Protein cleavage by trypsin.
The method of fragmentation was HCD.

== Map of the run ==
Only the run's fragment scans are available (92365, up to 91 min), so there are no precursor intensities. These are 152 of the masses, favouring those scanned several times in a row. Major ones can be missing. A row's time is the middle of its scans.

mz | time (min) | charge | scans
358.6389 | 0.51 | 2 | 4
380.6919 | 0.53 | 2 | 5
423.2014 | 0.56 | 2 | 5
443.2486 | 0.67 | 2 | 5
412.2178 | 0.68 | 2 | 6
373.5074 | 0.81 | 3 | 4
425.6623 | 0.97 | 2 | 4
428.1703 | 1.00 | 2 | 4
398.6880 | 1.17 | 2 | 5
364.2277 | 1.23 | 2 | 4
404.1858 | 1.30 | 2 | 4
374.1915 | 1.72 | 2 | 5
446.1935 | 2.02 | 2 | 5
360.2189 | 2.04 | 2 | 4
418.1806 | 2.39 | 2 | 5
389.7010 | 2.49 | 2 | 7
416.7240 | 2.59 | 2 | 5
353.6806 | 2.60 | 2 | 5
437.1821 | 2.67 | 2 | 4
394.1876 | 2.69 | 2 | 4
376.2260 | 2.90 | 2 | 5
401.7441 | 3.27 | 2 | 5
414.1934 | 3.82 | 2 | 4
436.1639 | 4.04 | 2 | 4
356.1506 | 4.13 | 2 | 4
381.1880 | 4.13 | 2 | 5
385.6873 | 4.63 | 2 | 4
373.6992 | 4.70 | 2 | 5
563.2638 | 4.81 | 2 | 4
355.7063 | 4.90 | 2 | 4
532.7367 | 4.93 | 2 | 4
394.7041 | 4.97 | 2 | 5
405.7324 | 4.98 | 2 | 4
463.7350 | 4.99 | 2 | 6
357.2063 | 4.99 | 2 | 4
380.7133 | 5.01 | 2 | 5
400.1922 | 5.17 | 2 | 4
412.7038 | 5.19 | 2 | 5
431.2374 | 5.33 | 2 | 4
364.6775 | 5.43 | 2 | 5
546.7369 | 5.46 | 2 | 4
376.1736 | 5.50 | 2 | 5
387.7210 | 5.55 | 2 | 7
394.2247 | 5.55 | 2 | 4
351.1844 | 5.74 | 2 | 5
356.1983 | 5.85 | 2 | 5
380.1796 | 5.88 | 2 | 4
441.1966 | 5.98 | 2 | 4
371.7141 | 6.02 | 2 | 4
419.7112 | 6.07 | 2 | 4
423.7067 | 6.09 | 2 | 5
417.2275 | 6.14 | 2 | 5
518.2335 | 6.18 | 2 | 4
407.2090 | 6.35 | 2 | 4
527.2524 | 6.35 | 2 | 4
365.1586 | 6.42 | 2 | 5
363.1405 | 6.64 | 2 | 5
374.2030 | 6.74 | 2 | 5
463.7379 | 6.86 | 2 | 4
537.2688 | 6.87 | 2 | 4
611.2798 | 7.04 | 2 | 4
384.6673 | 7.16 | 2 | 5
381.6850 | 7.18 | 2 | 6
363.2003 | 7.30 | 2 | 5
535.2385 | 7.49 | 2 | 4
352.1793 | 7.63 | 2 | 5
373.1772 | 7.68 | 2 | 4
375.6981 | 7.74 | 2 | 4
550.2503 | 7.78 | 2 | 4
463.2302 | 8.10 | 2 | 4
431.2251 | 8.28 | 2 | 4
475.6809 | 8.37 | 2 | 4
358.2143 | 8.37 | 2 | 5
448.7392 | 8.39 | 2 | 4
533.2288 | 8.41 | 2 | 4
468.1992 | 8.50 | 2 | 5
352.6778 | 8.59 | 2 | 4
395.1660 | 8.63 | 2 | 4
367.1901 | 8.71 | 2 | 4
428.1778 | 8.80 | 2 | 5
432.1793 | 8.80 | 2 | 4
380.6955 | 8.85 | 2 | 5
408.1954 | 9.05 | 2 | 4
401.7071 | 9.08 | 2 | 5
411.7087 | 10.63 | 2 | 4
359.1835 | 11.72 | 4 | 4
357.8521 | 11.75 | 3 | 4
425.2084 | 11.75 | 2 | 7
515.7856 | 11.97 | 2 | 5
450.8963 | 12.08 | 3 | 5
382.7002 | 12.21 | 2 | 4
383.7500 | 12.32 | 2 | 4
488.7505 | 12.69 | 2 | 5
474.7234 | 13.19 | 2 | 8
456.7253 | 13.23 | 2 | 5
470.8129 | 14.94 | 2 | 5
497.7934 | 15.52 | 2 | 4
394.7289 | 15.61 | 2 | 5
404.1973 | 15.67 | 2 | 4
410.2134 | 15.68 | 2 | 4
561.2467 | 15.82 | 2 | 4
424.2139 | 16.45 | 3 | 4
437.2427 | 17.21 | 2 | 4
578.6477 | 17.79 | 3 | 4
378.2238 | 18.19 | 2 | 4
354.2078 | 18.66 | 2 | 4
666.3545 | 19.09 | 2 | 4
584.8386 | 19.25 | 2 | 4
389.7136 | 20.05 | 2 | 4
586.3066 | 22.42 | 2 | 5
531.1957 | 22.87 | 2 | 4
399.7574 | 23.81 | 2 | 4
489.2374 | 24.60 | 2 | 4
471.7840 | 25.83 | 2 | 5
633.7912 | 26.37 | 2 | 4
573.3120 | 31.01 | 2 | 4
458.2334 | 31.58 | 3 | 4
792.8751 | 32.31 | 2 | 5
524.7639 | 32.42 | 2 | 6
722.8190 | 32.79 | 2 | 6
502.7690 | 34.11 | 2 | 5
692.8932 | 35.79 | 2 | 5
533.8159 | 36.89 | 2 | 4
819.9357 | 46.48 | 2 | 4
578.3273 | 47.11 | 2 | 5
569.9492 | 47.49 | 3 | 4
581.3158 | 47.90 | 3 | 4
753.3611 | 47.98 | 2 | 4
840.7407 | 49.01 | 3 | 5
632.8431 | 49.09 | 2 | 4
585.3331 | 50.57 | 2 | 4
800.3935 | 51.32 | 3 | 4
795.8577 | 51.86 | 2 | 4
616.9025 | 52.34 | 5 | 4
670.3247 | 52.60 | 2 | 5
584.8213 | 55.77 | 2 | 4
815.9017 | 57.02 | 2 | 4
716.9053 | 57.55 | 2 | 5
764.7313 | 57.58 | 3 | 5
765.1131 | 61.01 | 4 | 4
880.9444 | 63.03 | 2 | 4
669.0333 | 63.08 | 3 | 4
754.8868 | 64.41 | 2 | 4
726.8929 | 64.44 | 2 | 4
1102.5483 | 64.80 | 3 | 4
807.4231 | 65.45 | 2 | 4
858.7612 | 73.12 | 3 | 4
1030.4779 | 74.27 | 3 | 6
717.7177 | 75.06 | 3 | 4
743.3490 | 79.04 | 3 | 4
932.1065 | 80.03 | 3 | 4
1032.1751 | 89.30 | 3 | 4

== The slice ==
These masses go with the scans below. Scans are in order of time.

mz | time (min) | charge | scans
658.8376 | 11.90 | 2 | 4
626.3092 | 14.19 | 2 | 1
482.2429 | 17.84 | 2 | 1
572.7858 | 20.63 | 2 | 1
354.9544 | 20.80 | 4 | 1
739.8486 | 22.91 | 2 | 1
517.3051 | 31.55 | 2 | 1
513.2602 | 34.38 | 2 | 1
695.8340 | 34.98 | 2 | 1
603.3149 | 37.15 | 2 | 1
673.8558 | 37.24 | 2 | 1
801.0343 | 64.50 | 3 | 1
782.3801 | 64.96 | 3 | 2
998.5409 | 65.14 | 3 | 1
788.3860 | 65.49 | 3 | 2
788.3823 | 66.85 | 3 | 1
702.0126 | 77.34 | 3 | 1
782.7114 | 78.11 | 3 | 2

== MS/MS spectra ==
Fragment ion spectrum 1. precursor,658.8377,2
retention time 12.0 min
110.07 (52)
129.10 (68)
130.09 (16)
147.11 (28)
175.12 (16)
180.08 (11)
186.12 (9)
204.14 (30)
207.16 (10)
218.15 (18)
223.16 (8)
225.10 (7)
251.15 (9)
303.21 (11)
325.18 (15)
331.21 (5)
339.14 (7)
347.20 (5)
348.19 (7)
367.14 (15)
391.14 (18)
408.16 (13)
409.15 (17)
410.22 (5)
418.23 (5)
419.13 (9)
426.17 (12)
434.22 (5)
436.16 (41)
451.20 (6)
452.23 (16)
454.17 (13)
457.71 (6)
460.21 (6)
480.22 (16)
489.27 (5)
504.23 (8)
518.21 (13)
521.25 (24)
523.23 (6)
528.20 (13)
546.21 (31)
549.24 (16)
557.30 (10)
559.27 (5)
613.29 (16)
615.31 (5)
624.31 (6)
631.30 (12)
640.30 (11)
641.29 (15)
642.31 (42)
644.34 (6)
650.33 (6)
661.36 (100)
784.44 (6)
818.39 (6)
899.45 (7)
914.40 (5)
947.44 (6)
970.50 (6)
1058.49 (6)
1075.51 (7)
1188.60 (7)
Proposed sequence: KLQEEEAAAEAK 90%
Labelled peaks:
y1-H2O	129.10
y1-NH3	130.09
y1	147.11
y2	218.15
y3	347.20
y4	418.23
y5	489.27
precursor-NH3++	650.33
y8	818.39
b8	899.45
y9	947.44
b9	970.50
y10-NH3	1058.49
y10	1075.51
y11	1188.60

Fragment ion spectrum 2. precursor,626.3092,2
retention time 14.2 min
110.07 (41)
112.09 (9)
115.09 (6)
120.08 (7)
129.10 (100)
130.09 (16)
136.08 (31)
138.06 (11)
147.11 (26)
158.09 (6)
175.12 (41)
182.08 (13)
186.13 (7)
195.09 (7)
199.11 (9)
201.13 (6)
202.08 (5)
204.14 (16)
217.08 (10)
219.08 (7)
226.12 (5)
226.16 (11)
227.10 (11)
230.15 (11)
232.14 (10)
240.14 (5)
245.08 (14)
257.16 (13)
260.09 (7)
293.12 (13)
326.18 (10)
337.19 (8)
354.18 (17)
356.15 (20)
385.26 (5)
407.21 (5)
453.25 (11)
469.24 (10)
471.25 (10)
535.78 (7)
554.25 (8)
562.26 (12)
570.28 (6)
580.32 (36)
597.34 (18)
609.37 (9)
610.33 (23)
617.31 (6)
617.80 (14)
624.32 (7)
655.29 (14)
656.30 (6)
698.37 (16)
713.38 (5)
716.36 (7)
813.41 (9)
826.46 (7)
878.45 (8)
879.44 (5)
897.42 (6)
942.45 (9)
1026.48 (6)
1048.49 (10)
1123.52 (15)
Proposed sequence: RQPMTVYGDGK 55% or anything else 45%
Labelled peaks:
immonium R-NH3	112.09
y1-H2O	129.10
y1-NH3	130.09
immonium Y	136.08
y1	147.11
y2-H2O	186.13
y2	204.14
precursor-H2O++	617.31
precursor-NH3++	617.80
b6	713.38
b9	1048.49

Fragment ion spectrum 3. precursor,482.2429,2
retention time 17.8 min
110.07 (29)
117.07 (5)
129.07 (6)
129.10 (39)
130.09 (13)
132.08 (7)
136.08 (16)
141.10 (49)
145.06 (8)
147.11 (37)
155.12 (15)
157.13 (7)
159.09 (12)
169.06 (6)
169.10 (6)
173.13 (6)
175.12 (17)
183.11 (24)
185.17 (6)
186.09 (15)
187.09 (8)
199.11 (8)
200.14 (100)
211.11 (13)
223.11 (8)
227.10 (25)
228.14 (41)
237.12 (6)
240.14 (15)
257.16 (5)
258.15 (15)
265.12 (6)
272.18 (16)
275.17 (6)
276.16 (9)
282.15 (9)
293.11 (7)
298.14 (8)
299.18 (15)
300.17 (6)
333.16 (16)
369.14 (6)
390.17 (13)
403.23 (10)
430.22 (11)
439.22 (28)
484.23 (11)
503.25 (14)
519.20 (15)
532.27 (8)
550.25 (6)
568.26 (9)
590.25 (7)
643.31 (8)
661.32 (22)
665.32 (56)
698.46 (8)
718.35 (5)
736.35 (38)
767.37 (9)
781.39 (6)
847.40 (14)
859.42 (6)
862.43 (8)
Proposed sequence: NLAPEYEK 99%
Labelled peaks:
y1-H2O	129.10
y1-NH3	130.09
immonium Y	136.08
internal-AP-CO	141.10
y1	147.11
internal-AP	169.10
internal-PE-CO	199.11
a2	200.14
b2-NH3	211.11
internal-PE	227.10
b2	228.14
y2-H2O	258.15
internal-EY-CO	265.12
y2	276.16
b3-NH3	282.15
internal-EY	293.11
internal-APE	298.14
b3	299.18
y5++	333.16
internal-PEY	390.17
y3	439.22
y4-H2O	550.25
y4	568.26
y5	665.32
y6-H2O	718.35
y6	736.35

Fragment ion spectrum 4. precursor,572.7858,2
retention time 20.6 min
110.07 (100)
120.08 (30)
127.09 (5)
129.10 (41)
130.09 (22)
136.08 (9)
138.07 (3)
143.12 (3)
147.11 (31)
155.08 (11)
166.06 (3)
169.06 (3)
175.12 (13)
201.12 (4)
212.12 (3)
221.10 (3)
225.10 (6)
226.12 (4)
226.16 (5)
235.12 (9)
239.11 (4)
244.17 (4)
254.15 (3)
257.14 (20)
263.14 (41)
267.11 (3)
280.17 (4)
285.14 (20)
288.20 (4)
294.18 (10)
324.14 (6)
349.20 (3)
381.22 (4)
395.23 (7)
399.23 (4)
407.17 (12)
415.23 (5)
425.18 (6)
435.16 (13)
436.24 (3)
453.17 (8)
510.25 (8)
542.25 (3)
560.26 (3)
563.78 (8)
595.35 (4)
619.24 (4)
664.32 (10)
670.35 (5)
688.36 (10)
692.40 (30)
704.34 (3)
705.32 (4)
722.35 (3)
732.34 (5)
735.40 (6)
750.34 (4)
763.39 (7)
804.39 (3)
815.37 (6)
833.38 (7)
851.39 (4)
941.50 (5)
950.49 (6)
Proposed sequence: EGEHPSITFK 99%
Labelled peaks:
immonium H	110.07
immonium F	120.08
y1-H2O	129.10
y1-NH3	130.09
y1	147.11
b2-H2O	169.06
internal-SI	201.12
internal-HP	235.12
internal-EH-CO	239.11
internal-EH	267.11
y2	294.18
y3	395.23
internal-PSIT	399.23
y7++	415.23
a4	425.18
b4-H2O	435.16
b4	453.17
precursor-H2O++	563.78
y5	595.35
b6-H2O	619.24
y6	692.40
a7	722.35
b7-H2O	732.34
b7	750.34
b8-H2O	833.38
b8	851.39

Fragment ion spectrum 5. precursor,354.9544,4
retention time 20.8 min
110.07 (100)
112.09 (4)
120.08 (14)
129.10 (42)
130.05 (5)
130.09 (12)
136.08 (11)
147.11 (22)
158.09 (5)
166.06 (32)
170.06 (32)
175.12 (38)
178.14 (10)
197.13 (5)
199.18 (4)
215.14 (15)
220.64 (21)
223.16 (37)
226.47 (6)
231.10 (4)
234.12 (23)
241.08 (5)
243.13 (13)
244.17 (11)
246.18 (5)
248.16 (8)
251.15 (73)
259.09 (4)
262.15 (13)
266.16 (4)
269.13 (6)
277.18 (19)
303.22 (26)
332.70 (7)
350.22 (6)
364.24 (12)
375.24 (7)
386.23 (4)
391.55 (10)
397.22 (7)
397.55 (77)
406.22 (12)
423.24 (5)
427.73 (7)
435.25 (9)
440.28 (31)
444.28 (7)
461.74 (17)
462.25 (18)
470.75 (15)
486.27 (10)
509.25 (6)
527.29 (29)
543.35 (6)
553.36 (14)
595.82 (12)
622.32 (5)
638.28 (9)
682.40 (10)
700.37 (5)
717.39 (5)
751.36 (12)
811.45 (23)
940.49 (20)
Proposed sequence: LLHLEEELHKR 99%
Labelled peaks:
immonium H	110.07
immonium R-NH3	112.09
y1-NH3	158.09
y1	175.12
a2	199.18
internal-LE-CO	215.14
y3++	220.64
internal-LH-CO	223.16
internal-EE-CO	231.10
internal-EE-H2O	241.08
internal-LE	243.13
internal-LH	251.15
internal-EE	259.09
internal-HK	266.16
y4++	277.18
y2	303.22
y5-H2O++	332.70
b3	364.24
y6-H2O++	397.22
y9+++	397.55
y6++	406.22
y10+++	435.25
y3	440.28
y7-H2O++	461.74
y7++	470.75
y8++	527.29
y4	553.36
y9++	595.82
y5	682.40
b6-H2O	717.39
y6	811.45
y7	940.49

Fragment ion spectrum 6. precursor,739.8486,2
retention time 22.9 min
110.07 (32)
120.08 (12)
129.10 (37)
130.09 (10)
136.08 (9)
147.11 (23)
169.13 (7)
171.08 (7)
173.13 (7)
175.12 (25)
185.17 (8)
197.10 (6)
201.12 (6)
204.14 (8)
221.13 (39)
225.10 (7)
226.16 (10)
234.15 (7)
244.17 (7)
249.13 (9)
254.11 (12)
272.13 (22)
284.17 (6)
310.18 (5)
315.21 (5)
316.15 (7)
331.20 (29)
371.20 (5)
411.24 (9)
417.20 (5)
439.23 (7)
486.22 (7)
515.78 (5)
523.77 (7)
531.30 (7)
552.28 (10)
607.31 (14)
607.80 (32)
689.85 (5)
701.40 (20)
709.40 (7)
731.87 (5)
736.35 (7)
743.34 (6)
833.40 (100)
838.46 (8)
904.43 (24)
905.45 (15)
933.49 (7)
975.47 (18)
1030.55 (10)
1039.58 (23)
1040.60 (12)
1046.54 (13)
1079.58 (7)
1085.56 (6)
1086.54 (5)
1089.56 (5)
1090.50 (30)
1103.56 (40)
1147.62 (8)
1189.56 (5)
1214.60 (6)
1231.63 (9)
Proposed sequence: STTVDAAPGSAMGTGR 90%
Labelled peaks:
b2-H2O	171.08
y1	175.12
b3-H2O	272.13
internal-TVD	316.15
b4-H2O	371.20
y9++	417.20
y8	736.35
y9	833.40
y10	904.43
y11	975.47
y12	1090.50
y13	1189.56
Probably co-isolated: ITSHPLQQLEPSK/2 at m/z 739.41, with y1 147.11, y2 234.15, y3 331.20, b4 439.23, y9 1039.58, b10 1147.62

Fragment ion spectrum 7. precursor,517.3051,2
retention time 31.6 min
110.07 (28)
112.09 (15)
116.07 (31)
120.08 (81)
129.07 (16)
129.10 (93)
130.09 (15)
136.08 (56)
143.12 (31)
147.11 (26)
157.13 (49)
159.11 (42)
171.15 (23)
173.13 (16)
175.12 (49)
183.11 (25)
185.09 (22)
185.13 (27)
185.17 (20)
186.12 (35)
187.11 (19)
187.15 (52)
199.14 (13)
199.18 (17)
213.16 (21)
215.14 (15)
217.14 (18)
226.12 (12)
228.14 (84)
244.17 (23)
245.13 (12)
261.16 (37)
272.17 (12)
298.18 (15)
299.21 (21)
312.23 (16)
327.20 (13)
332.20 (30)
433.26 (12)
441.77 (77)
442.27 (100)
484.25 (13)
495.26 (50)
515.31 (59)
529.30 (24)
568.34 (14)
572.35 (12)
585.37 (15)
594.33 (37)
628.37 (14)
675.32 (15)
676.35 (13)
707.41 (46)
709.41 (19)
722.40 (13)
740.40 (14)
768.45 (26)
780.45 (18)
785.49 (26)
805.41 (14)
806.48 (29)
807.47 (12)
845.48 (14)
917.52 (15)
Proposed sequence: GAVVLVYANK 99%
Labelled peaks:
b2	129.07
y1-H2O	129.10
y1-NH3	130.09
immonium Y	136.08
y1	147.11
b3	228.14
y2	261.16
a4	299.21
internal-VVL	312.23
b4	327.20
y4	495.26
y5	594.33
y6	707.41
y7	806.48

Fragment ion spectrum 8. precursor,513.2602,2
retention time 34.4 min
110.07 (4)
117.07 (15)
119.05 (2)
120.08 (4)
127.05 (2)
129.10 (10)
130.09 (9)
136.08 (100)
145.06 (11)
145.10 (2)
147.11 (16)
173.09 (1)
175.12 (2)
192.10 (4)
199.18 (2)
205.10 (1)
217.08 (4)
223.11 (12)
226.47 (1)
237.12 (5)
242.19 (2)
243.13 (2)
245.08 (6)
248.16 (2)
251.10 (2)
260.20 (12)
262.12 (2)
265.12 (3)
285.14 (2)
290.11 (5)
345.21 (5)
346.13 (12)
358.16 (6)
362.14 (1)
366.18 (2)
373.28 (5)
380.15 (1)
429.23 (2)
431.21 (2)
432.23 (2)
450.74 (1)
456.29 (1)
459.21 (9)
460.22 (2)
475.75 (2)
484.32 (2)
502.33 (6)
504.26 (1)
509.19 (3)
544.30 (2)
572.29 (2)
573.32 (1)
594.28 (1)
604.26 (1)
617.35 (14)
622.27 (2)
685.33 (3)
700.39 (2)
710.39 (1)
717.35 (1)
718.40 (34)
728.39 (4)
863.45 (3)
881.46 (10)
Proposed sequence: GSYTDELLK 50% or GSYTDELIK 50%
Labelled peaks, taking the likeliest candidate:
a2	117.07
b2-H2O	127.05
y1-H2O	129.10
y1-NH3	130.09
immonium Y	136.08
b2	145.06
y1	147.11
internal-TD	217.08
internal-SY-CO	223.11
internal-YT-CO	237.12
y2-H2O	242.19
internal-EL	243.13
internal-DE	245.08
internal-SY	251.10
y2	260.20
internal-YT	265.12
b3-H2O	290.11
internal-TDE	346.13
internal-DEL	358.16
internal-YTD-H2O	362.14
y3	373.28
internal-YTD	380.15
y7-H2O++	432.23
internal-TDEL	459.21
y8-H2O++	475.75
y4-H2O	484.32
y4	502.33
precursor-H2O++	504.26
y5	617.35
y6-H2O	700.39
y6	718.40
y7-H2O	863.45
y7	881.46

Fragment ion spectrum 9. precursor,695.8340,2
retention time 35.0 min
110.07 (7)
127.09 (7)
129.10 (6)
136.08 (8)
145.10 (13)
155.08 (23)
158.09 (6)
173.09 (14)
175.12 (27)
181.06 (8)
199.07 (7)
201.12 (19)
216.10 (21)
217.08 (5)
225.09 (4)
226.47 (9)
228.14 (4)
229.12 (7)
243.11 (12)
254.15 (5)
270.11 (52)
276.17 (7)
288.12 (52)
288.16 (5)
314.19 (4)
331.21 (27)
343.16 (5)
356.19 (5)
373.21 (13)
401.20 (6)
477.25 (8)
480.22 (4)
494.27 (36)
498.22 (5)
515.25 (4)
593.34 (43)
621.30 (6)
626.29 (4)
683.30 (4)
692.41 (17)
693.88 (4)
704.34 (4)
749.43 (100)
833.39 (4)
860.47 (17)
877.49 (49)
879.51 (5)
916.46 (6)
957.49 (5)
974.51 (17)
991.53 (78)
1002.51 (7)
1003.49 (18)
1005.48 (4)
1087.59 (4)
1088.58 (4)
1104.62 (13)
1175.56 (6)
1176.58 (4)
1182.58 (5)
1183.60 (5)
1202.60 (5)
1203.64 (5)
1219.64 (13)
Proposed sequence: unidentified
Some peaks fit a peptide that may have been co-isolated: ATDLNQGVVYGVR/2 at m/z 696.37, with b2 173.09, y1 175.12, b3 288.12, y3 331.21, b4 401.20, y4 494.27, b5 515.25, y5 593.34, y6 692.41, y7 749.43, y8 877.49, y9 991.53, y11 1219.64

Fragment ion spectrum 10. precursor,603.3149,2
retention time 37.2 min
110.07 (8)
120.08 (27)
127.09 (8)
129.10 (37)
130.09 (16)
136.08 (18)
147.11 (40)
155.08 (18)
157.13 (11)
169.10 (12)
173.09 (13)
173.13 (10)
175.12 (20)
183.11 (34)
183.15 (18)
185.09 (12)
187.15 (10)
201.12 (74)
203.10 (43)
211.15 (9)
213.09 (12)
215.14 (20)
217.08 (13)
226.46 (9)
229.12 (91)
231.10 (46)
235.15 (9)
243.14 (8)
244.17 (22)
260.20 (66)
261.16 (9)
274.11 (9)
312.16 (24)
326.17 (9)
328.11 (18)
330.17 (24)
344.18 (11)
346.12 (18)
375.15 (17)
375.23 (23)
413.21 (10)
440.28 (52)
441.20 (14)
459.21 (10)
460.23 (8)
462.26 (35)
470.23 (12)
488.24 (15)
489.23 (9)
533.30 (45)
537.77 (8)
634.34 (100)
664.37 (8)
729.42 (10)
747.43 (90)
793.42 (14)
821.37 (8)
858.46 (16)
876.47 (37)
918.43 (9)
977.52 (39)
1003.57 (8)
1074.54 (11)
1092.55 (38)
Proposed sequence: LDTELTASDLK 99%
Labelled peaks:
y1-H2O	129.10
y1-NH3	130.09
y1	147.11
internal-TA-H2O	155.08
internal-TA	173.09
internal-LT-CO	187.15
a2	201.12
internal-TE-CO	203.10
internal-TE-H2O	213.09
internal-LT	215.14
internal-DT	217.08
b2	229.12
internal-TE	231.10
internal-EL	243.14
y2	260.20
internal-ASD	274.11
b3-H2O	312.16
internal-TEL-H2O	326.17
internal-DTE-H2O	328.11
b3	330.17
internal-TEL	344.18
internal-DTE	346.12
internal-TASD	375.15
y3	375.23
b4-H2O	441.20
b4	459.21
y4	462.26
y5	533.30
y10-H2O++	537.77
y6	634.34
y7-H2O	729.42
y7	747.43
y8-H2O	858.46
y8	876.47
y9	977.52
y10-H2O	1074.54
y10	1092.55

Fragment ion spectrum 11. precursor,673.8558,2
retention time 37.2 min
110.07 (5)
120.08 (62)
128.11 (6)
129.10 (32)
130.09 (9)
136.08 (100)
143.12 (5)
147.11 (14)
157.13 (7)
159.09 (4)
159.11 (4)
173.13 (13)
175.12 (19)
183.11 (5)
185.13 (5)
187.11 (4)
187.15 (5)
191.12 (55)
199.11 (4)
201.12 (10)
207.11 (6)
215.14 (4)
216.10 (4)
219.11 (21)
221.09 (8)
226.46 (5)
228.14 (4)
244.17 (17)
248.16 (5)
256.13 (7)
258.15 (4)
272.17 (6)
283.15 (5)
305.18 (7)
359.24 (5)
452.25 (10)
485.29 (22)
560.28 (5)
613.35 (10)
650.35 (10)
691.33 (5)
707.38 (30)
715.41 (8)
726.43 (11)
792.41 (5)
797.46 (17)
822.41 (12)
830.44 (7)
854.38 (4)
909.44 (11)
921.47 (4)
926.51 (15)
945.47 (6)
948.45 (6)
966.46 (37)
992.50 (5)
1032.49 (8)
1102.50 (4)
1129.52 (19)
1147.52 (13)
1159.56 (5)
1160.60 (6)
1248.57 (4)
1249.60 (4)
Proposed sequence: VSSFEALQPVNR 99%
Labelled peaks:
immonium F	120.08
a2	159.11
y1	175.12
b2	187.11
b3-H2O	256.13
y4	485.29
y5	613.35
y6	726.43
y7	797.46
y8	926.51

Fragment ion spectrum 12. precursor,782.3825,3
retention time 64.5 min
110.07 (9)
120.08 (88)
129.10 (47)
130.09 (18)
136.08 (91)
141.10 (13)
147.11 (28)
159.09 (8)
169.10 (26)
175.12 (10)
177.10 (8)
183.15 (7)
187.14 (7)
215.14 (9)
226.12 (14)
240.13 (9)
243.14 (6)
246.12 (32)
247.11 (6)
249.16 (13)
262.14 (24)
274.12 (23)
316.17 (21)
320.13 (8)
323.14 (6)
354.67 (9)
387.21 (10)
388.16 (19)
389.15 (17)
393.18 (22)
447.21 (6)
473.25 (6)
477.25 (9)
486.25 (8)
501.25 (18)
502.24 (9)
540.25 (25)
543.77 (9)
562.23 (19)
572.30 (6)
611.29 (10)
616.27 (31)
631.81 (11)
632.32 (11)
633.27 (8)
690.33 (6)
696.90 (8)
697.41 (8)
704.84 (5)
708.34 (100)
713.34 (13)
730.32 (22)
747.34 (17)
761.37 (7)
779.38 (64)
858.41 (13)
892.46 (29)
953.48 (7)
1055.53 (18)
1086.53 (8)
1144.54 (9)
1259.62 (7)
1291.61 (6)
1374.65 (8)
Proposed sequence: QYNLD[Dehydrated]NKLDGFYIAPAFMDK 80% or anything else 20%
Labelled peaks:
immonium F	120.08
y1-H2O	129.10
y1-NH3	130.09
immonium Y	136.08
internal-AP-CO	141.10
y1	147.11
internal-AP	169.10
internal-APA	240.13
y2	262.14
b2-H2O	274.12
internal-PAF	316.17
internal-DGF	320.13
y6++	354.67
internal-APAF	387.21
b3-H2O	388.16
b3-NH3	389.15
y3	393.18
internal-PAFM	447.21
b8-H2O++	477.25
b8++	486.25
b4-H2O	501.25
y4	540.25
b9++	543.77
internal-PAFMD	562.23
y5	611.29
b5	616.27
y6-H2O	690.33
y6	708.34
b6	730.32
y7-H2O	761.37
y7	779.38
b7	858.41
y8	892.46
y9	1055.53
b9	1086.53
y11	1259.62
y12	1374.65

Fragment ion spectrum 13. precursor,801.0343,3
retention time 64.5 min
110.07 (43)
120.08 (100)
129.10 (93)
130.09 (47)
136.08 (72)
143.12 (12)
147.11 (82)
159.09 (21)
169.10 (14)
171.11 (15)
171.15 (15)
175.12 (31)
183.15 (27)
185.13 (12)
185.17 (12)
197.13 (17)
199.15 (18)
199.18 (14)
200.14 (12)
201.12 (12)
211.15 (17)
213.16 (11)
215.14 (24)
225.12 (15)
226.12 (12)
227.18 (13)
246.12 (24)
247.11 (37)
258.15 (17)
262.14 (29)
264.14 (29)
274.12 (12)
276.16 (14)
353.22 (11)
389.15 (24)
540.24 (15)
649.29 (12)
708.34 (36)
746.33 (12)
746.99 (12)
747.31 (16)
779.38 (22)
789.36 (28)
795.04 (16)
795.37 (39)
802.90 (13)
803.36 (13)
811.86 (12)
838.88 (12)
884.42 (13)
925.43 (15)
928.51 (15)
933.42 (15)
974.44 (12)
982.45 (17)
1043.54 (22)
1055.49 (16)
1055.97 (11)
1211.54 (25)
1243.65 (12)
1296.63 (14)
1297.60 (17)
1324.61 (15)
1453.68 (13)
Proposed sequence: QYNLDNKLDGFYIAPAFMDK with a calcium ion in place of two protons (+37.947 Da); the site is not settled 40% or anything else 60%
Labelled peaks:
immonium F	120.08
y1-H2O	129.10
y1-NH3	130.09
immonium Y	136.08
y1	147.11
internal-AP	169.10
internal-IA	185.13
y2	262.14
a2	264.14
b2-H2O	274.12
internal-IAPA	353.22
b3-NH3	389.15
y4	540.24
y6	708.34
b12-H2O++	746.33
y7	779.38
precursor-H2O+++	795.04
precursor-NH3+++	795.37
b13-NH3++	803.36
b13++	811.86
b14-NH3++	838.88
y15++	884.42
y16-NH3++	933.42
y18++	1055.49

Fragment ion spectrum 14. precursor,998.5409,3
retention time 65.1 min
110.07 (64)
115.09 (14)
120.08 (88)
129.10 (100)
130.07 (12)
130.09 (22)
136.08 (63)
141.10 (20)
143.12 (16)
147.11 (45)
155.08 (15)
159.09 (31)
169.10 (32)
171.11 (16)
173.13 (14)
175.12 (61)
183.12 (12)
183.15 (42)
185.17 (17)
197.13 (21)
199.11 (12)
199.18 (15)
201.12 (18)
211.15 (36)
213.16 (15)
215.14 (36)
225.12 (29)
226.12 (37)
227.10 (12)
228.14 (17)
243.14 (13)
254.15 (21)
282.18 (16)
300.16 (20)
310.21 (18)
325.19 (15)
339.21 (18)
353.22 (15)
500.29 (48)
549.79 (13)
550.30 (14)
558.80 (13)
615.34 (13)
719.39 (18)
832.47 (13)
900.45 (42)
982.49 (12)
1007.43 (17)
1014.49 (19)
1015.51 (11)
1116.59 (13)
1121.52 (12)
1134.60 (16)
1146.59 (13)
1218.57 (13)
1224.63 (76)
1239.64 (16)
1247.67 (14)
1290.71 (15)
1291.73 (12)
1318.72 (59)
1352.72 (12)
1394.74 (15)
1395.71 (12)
Proposed sequence: RGSVGYVLNSTLAPALGLPLNPQAAAEGEK 90%
Labelled peaks:
y1-H2O	129.10
y2-NH3++	130.07
y1-NH3	130.09
immonium Y	136.08
y1	147.11
internal-LAP	282.18
internal-PLN	325.19
internal-PALG	339.21
internal-LAPA	353.22
internal-PLNPQ	550.30
b11-H2O++	558.80
b12-H2O++	615.34
b7	719.39
b8	832.47
y9	900.45
y10	1014.49
b11-H2O	1116.59
b11	1134.60
y12	1224.63
b12	1247.67
b13	1318.72
y14	1394.74

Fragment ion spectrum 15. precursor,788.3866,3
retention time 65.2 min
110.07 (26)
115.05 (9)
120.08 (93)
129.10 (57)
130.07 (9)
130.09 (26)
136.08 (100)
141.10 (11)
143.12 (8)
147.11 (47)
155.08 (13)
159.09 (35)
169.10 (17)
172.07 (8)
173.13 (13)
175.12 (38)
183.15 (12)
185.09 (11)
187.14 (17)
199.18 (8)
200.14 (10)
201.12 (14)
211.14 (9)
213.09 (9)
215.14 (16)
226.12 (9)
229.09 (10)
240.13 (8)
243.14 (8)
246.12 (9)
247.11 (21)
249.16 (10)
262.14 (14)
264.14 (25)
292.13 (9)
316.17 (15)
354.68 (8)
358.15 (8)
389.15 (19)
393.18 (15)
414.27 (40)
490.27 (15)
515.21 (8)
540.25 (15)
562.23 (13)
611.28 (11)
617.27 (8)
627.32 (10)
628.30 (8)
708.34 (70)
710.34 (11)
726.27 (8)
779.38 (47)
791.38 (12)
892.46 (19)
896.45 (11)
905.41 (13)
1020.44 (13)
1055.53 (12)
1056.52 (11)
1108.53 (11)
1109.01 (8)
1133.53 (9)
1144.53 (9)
Proposed sequence: QYNLDNKLDGFYIAPAFMDK 99%
Labelled peaks:
immonium F	120.08
y1-H2O	129.10
y1-NH3	130.09
immonium Y	136.08
internal-AP-CO	141.10
y1	147.11
internal-AP	169.10
internal-APA	240.13
y2	262.14
a2	264.14
b2	292.13
internal-PAF	316.17
y6++	354.68
b3-NH3	389.15
y3	393.18
y4	540.25
internal-PAFMD	562.23
y5	611.28
b5-NH3	617.27
y6	708.34
y7	779.38
y8	892.46
y9	1055.53
b19++	1109.01
b10-NH3	1144.53

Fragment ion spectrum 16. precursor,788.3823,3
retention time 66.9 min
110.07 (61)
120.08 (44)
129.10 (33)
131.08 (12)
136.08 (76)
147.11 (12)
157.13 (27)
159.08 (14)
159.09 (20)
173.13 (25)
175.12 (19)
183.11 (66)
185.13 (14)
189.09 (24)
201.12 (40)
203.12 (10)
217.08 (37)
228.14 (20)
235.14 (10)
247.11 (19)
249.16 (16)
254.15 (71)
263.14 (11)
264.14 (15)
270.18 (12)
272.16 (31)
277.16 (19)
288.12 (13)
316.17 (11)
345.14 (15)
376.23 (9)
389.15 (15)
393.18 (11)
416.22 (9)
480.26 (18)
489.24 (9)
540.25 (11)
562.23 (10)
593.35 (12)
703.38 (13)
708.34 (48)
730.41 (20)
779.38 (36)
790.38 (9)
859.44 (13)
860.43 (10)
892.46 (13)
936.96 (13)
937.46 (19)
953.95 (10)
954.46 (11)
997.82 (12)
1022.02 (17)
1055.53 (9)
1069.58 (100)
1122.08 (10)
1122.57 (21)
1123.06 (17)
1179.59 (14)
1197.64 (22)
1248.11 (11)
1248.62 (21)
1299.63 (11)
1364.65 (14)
The same precursor as scan 15, but 2 min later. Recurring here: scan 15's y1, y3, y4, y6, y7, y8 and y9.
Proposed sequence: QYNLDNKLDGFYIAPAFMDK 90%
Labelled peaks:
immonium F	120.08
y1-H2O	129.10
immonium Y	136.08
y1	147.11
a2	264.14
internal-PAF	316.17
b3-NH3	389.15
y3	393.18
y4	540.25
internal-PAFMD	562.23
y6	708.34
y7	779.38
y8	892.46
y9	1055.53

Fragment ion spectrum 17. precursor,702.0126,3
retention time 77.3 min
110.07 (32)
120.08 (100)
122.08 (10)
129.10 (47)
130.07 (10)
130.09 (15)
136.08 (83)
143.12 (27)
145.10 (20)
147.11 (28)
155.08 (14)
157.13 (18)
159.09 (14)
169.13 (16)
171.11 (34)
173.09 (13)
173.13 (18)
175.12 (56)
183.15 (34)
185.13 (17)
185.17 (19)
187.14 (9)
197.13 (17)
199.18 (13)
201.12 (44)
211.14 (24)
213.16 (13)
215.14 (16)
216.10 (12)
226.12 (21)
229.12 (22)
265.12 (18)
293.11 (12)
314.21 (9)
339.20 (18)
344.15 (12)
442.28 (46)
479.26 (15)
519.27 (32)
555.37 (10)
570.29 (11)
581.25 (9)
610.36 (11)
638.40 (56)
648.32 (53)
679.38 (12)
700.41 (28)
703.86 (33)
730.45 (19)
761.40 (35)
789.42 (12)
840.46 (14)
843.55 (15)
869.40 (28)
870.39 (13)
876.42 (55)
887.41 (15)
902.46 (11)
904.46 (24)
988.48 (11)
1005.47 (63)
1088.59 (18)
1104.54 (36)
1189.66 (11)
Proposed sequence: VAVDGQSETIVEDIENMVR 99%
Labelled peaks:
a2	143.12
b2	171.11
y1	175.12
internal-VED	344.15
y4	519.27
b6	570.29
y5	648.32
y6	761.40
b9-H2O	869.40
b9-NH3	870.39
y7	876.42
b9	887.41
y8	1005.47
y9	1104.54

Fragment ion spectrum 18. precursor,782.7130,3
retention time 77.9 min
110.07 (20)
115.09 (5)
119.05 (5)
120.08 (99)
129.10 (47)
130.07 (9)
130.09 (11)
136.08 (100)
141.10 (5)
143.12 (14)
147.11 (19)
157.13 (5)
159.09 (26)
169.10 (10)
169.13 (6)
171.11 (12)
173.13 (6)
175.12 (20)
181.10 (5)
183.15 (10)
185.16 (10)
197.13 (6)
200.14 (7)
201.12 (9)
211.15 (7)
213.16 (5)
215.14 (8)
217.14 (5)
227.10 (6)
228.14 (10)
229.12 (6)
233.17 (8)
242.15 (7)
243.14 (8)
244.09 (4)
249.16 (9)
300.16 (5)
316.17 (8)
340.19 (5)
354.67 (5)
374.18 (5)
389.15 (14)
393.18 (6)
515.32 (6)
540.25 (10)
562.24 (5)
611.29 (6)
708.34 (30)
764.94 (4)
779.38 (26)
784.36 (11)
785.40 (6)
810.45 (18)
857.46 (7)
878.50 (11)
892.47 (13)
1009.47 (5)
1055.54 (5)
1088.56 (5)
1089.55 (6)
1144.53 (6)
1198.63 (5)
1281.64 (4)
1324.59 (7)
Relative to scan 16, this peptide measures about 17.01 Da lighter. The peaks in common include scan 16's y1, y3, y4, y6, y7 and y8.
Proposed sequence: [Gln->pyro-Glu]-QYNLDNKLDGFYIAPAFMDK 90%
Labelled peaks:
immonium F	120.08
y1-H2O	129.10
y1-NH3	130.09
immonium Y	136.08
internal-AP-CO	141.10
y1	147.11
internal-AP	169.10
internal-NL-CO	200.14
internal-LD-CO	201.12
internal-NL	228.14
internal-LD	229.12
internal-PAF	316.17
y6++	354.67
b3	389.15
y3	393.18
y4	540.25
internal-PAFMD	562.24
y5	611.29
y6	708.34
y7	779.38
y8	892.47
b10	1144.53

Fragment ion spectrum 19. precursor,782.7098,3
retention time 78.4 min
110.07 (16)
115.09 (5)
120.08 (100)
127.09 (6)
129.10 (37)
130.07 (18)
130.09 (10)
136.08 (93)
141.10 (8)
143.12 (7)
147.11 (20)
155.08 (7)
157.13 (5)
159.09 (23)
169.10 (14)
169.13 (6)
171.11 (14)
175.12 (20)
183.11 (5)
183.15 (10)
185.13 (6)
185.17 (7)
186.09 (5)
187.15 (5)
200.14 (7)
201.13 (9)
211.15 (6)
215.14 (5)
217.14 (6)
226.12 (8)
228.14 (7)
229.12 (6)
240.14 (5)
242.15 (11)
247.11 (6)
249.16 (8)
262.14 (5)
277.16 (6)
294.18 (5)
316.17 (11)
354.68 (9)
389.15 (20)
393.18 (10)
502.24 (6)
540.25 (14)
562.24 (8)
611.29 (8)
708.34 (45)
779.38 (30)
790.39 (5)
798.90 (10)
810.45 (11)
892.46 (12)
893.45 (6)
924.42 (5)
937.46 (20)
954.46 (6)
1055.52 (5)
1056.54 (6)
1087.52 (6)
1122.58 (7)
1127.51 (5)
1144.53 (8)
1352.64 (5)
The same precursor as scan 18. The peaks in common include that scan's y1, y3, y4, y5, y6, y6++, y7 and y8.
Proposed sequence: [Gln->pyro-Glu]-QYNLDNKLDGFYIAPAFMDK 99%
Labelled peaks:
immonium F	120.08
y1-H2O	129.10
y1-NH3	130.09
immonium Y	136.08
internal-AP-CO	141.10
y1	147.11
internal-IA-CO	157.13
internal-AP	169.10
internal-IA	185.13
internal-NL-CO	200.14
internal-LD-CO	201.13
internal-NL	228.14
internal-LD	229.12
internal-APA	240.14
a2	247.11
internal-YI-CO	249.16
y2	262.14
internal-YI	277.16
internal-PAF	316.17
y6++	354.68
b3	389.15
y3	393.18
b4	502.24
y4	540.25
internal-PAFMD	562.24
y5	611.29
y6	708.34
y7	779.38
y8	892.46
b8-H2O	954.46
y9	1055.52
b9	1087.52
b10-NH3	1127.51
b10	1144.53

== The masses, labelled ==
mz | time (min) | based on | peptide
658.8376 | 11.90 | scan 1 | KLQEEEAAAEAK
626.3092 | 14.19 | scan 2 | RQPMTVYGDGK (uncertain)
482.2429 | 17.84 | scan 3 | NLAPEYEK
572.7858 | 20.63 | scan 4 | EGEHPSITFK
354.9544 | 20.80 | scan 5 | LLHLEEELHKR
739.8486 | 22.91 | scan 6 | STTVDAAPGSAMGTGR
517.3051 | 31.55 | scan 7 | GAVVLVYANK
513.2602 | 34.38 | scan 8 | GSYTDELLK (I or L uncertain)
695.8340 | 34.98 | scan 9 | unknown
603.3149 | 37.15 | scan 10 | LDTELTASDLK
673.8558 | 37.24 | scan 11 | VSSFEALQPVNR
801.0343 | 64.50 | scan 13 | QYNLDNKLDGFYIAPAFMDK, carrying a calcium ion in place of two protons (+37.947 Da) at an undetermined site (only a guess)
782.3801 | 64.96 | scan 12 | QYNLD[Dehydrated]NKLDGFYIAPAFMDK (uncertain)
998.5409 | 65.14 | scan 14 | RGSVGYVLNSTLAPALGLPLNPQAAAEGEK
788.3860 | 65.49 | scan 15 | QYNLDNKLDGFYIAPAFMDK
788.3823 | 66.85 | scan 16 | QYNLDNKLDGFYIAPAFMDK
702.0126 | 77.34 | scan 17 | VAVDGQSETIVEDIENMVR
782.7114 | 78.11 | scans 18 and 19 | [Gln->pyro-Glu]-QYNLDNKLDGFYIAPAFMDK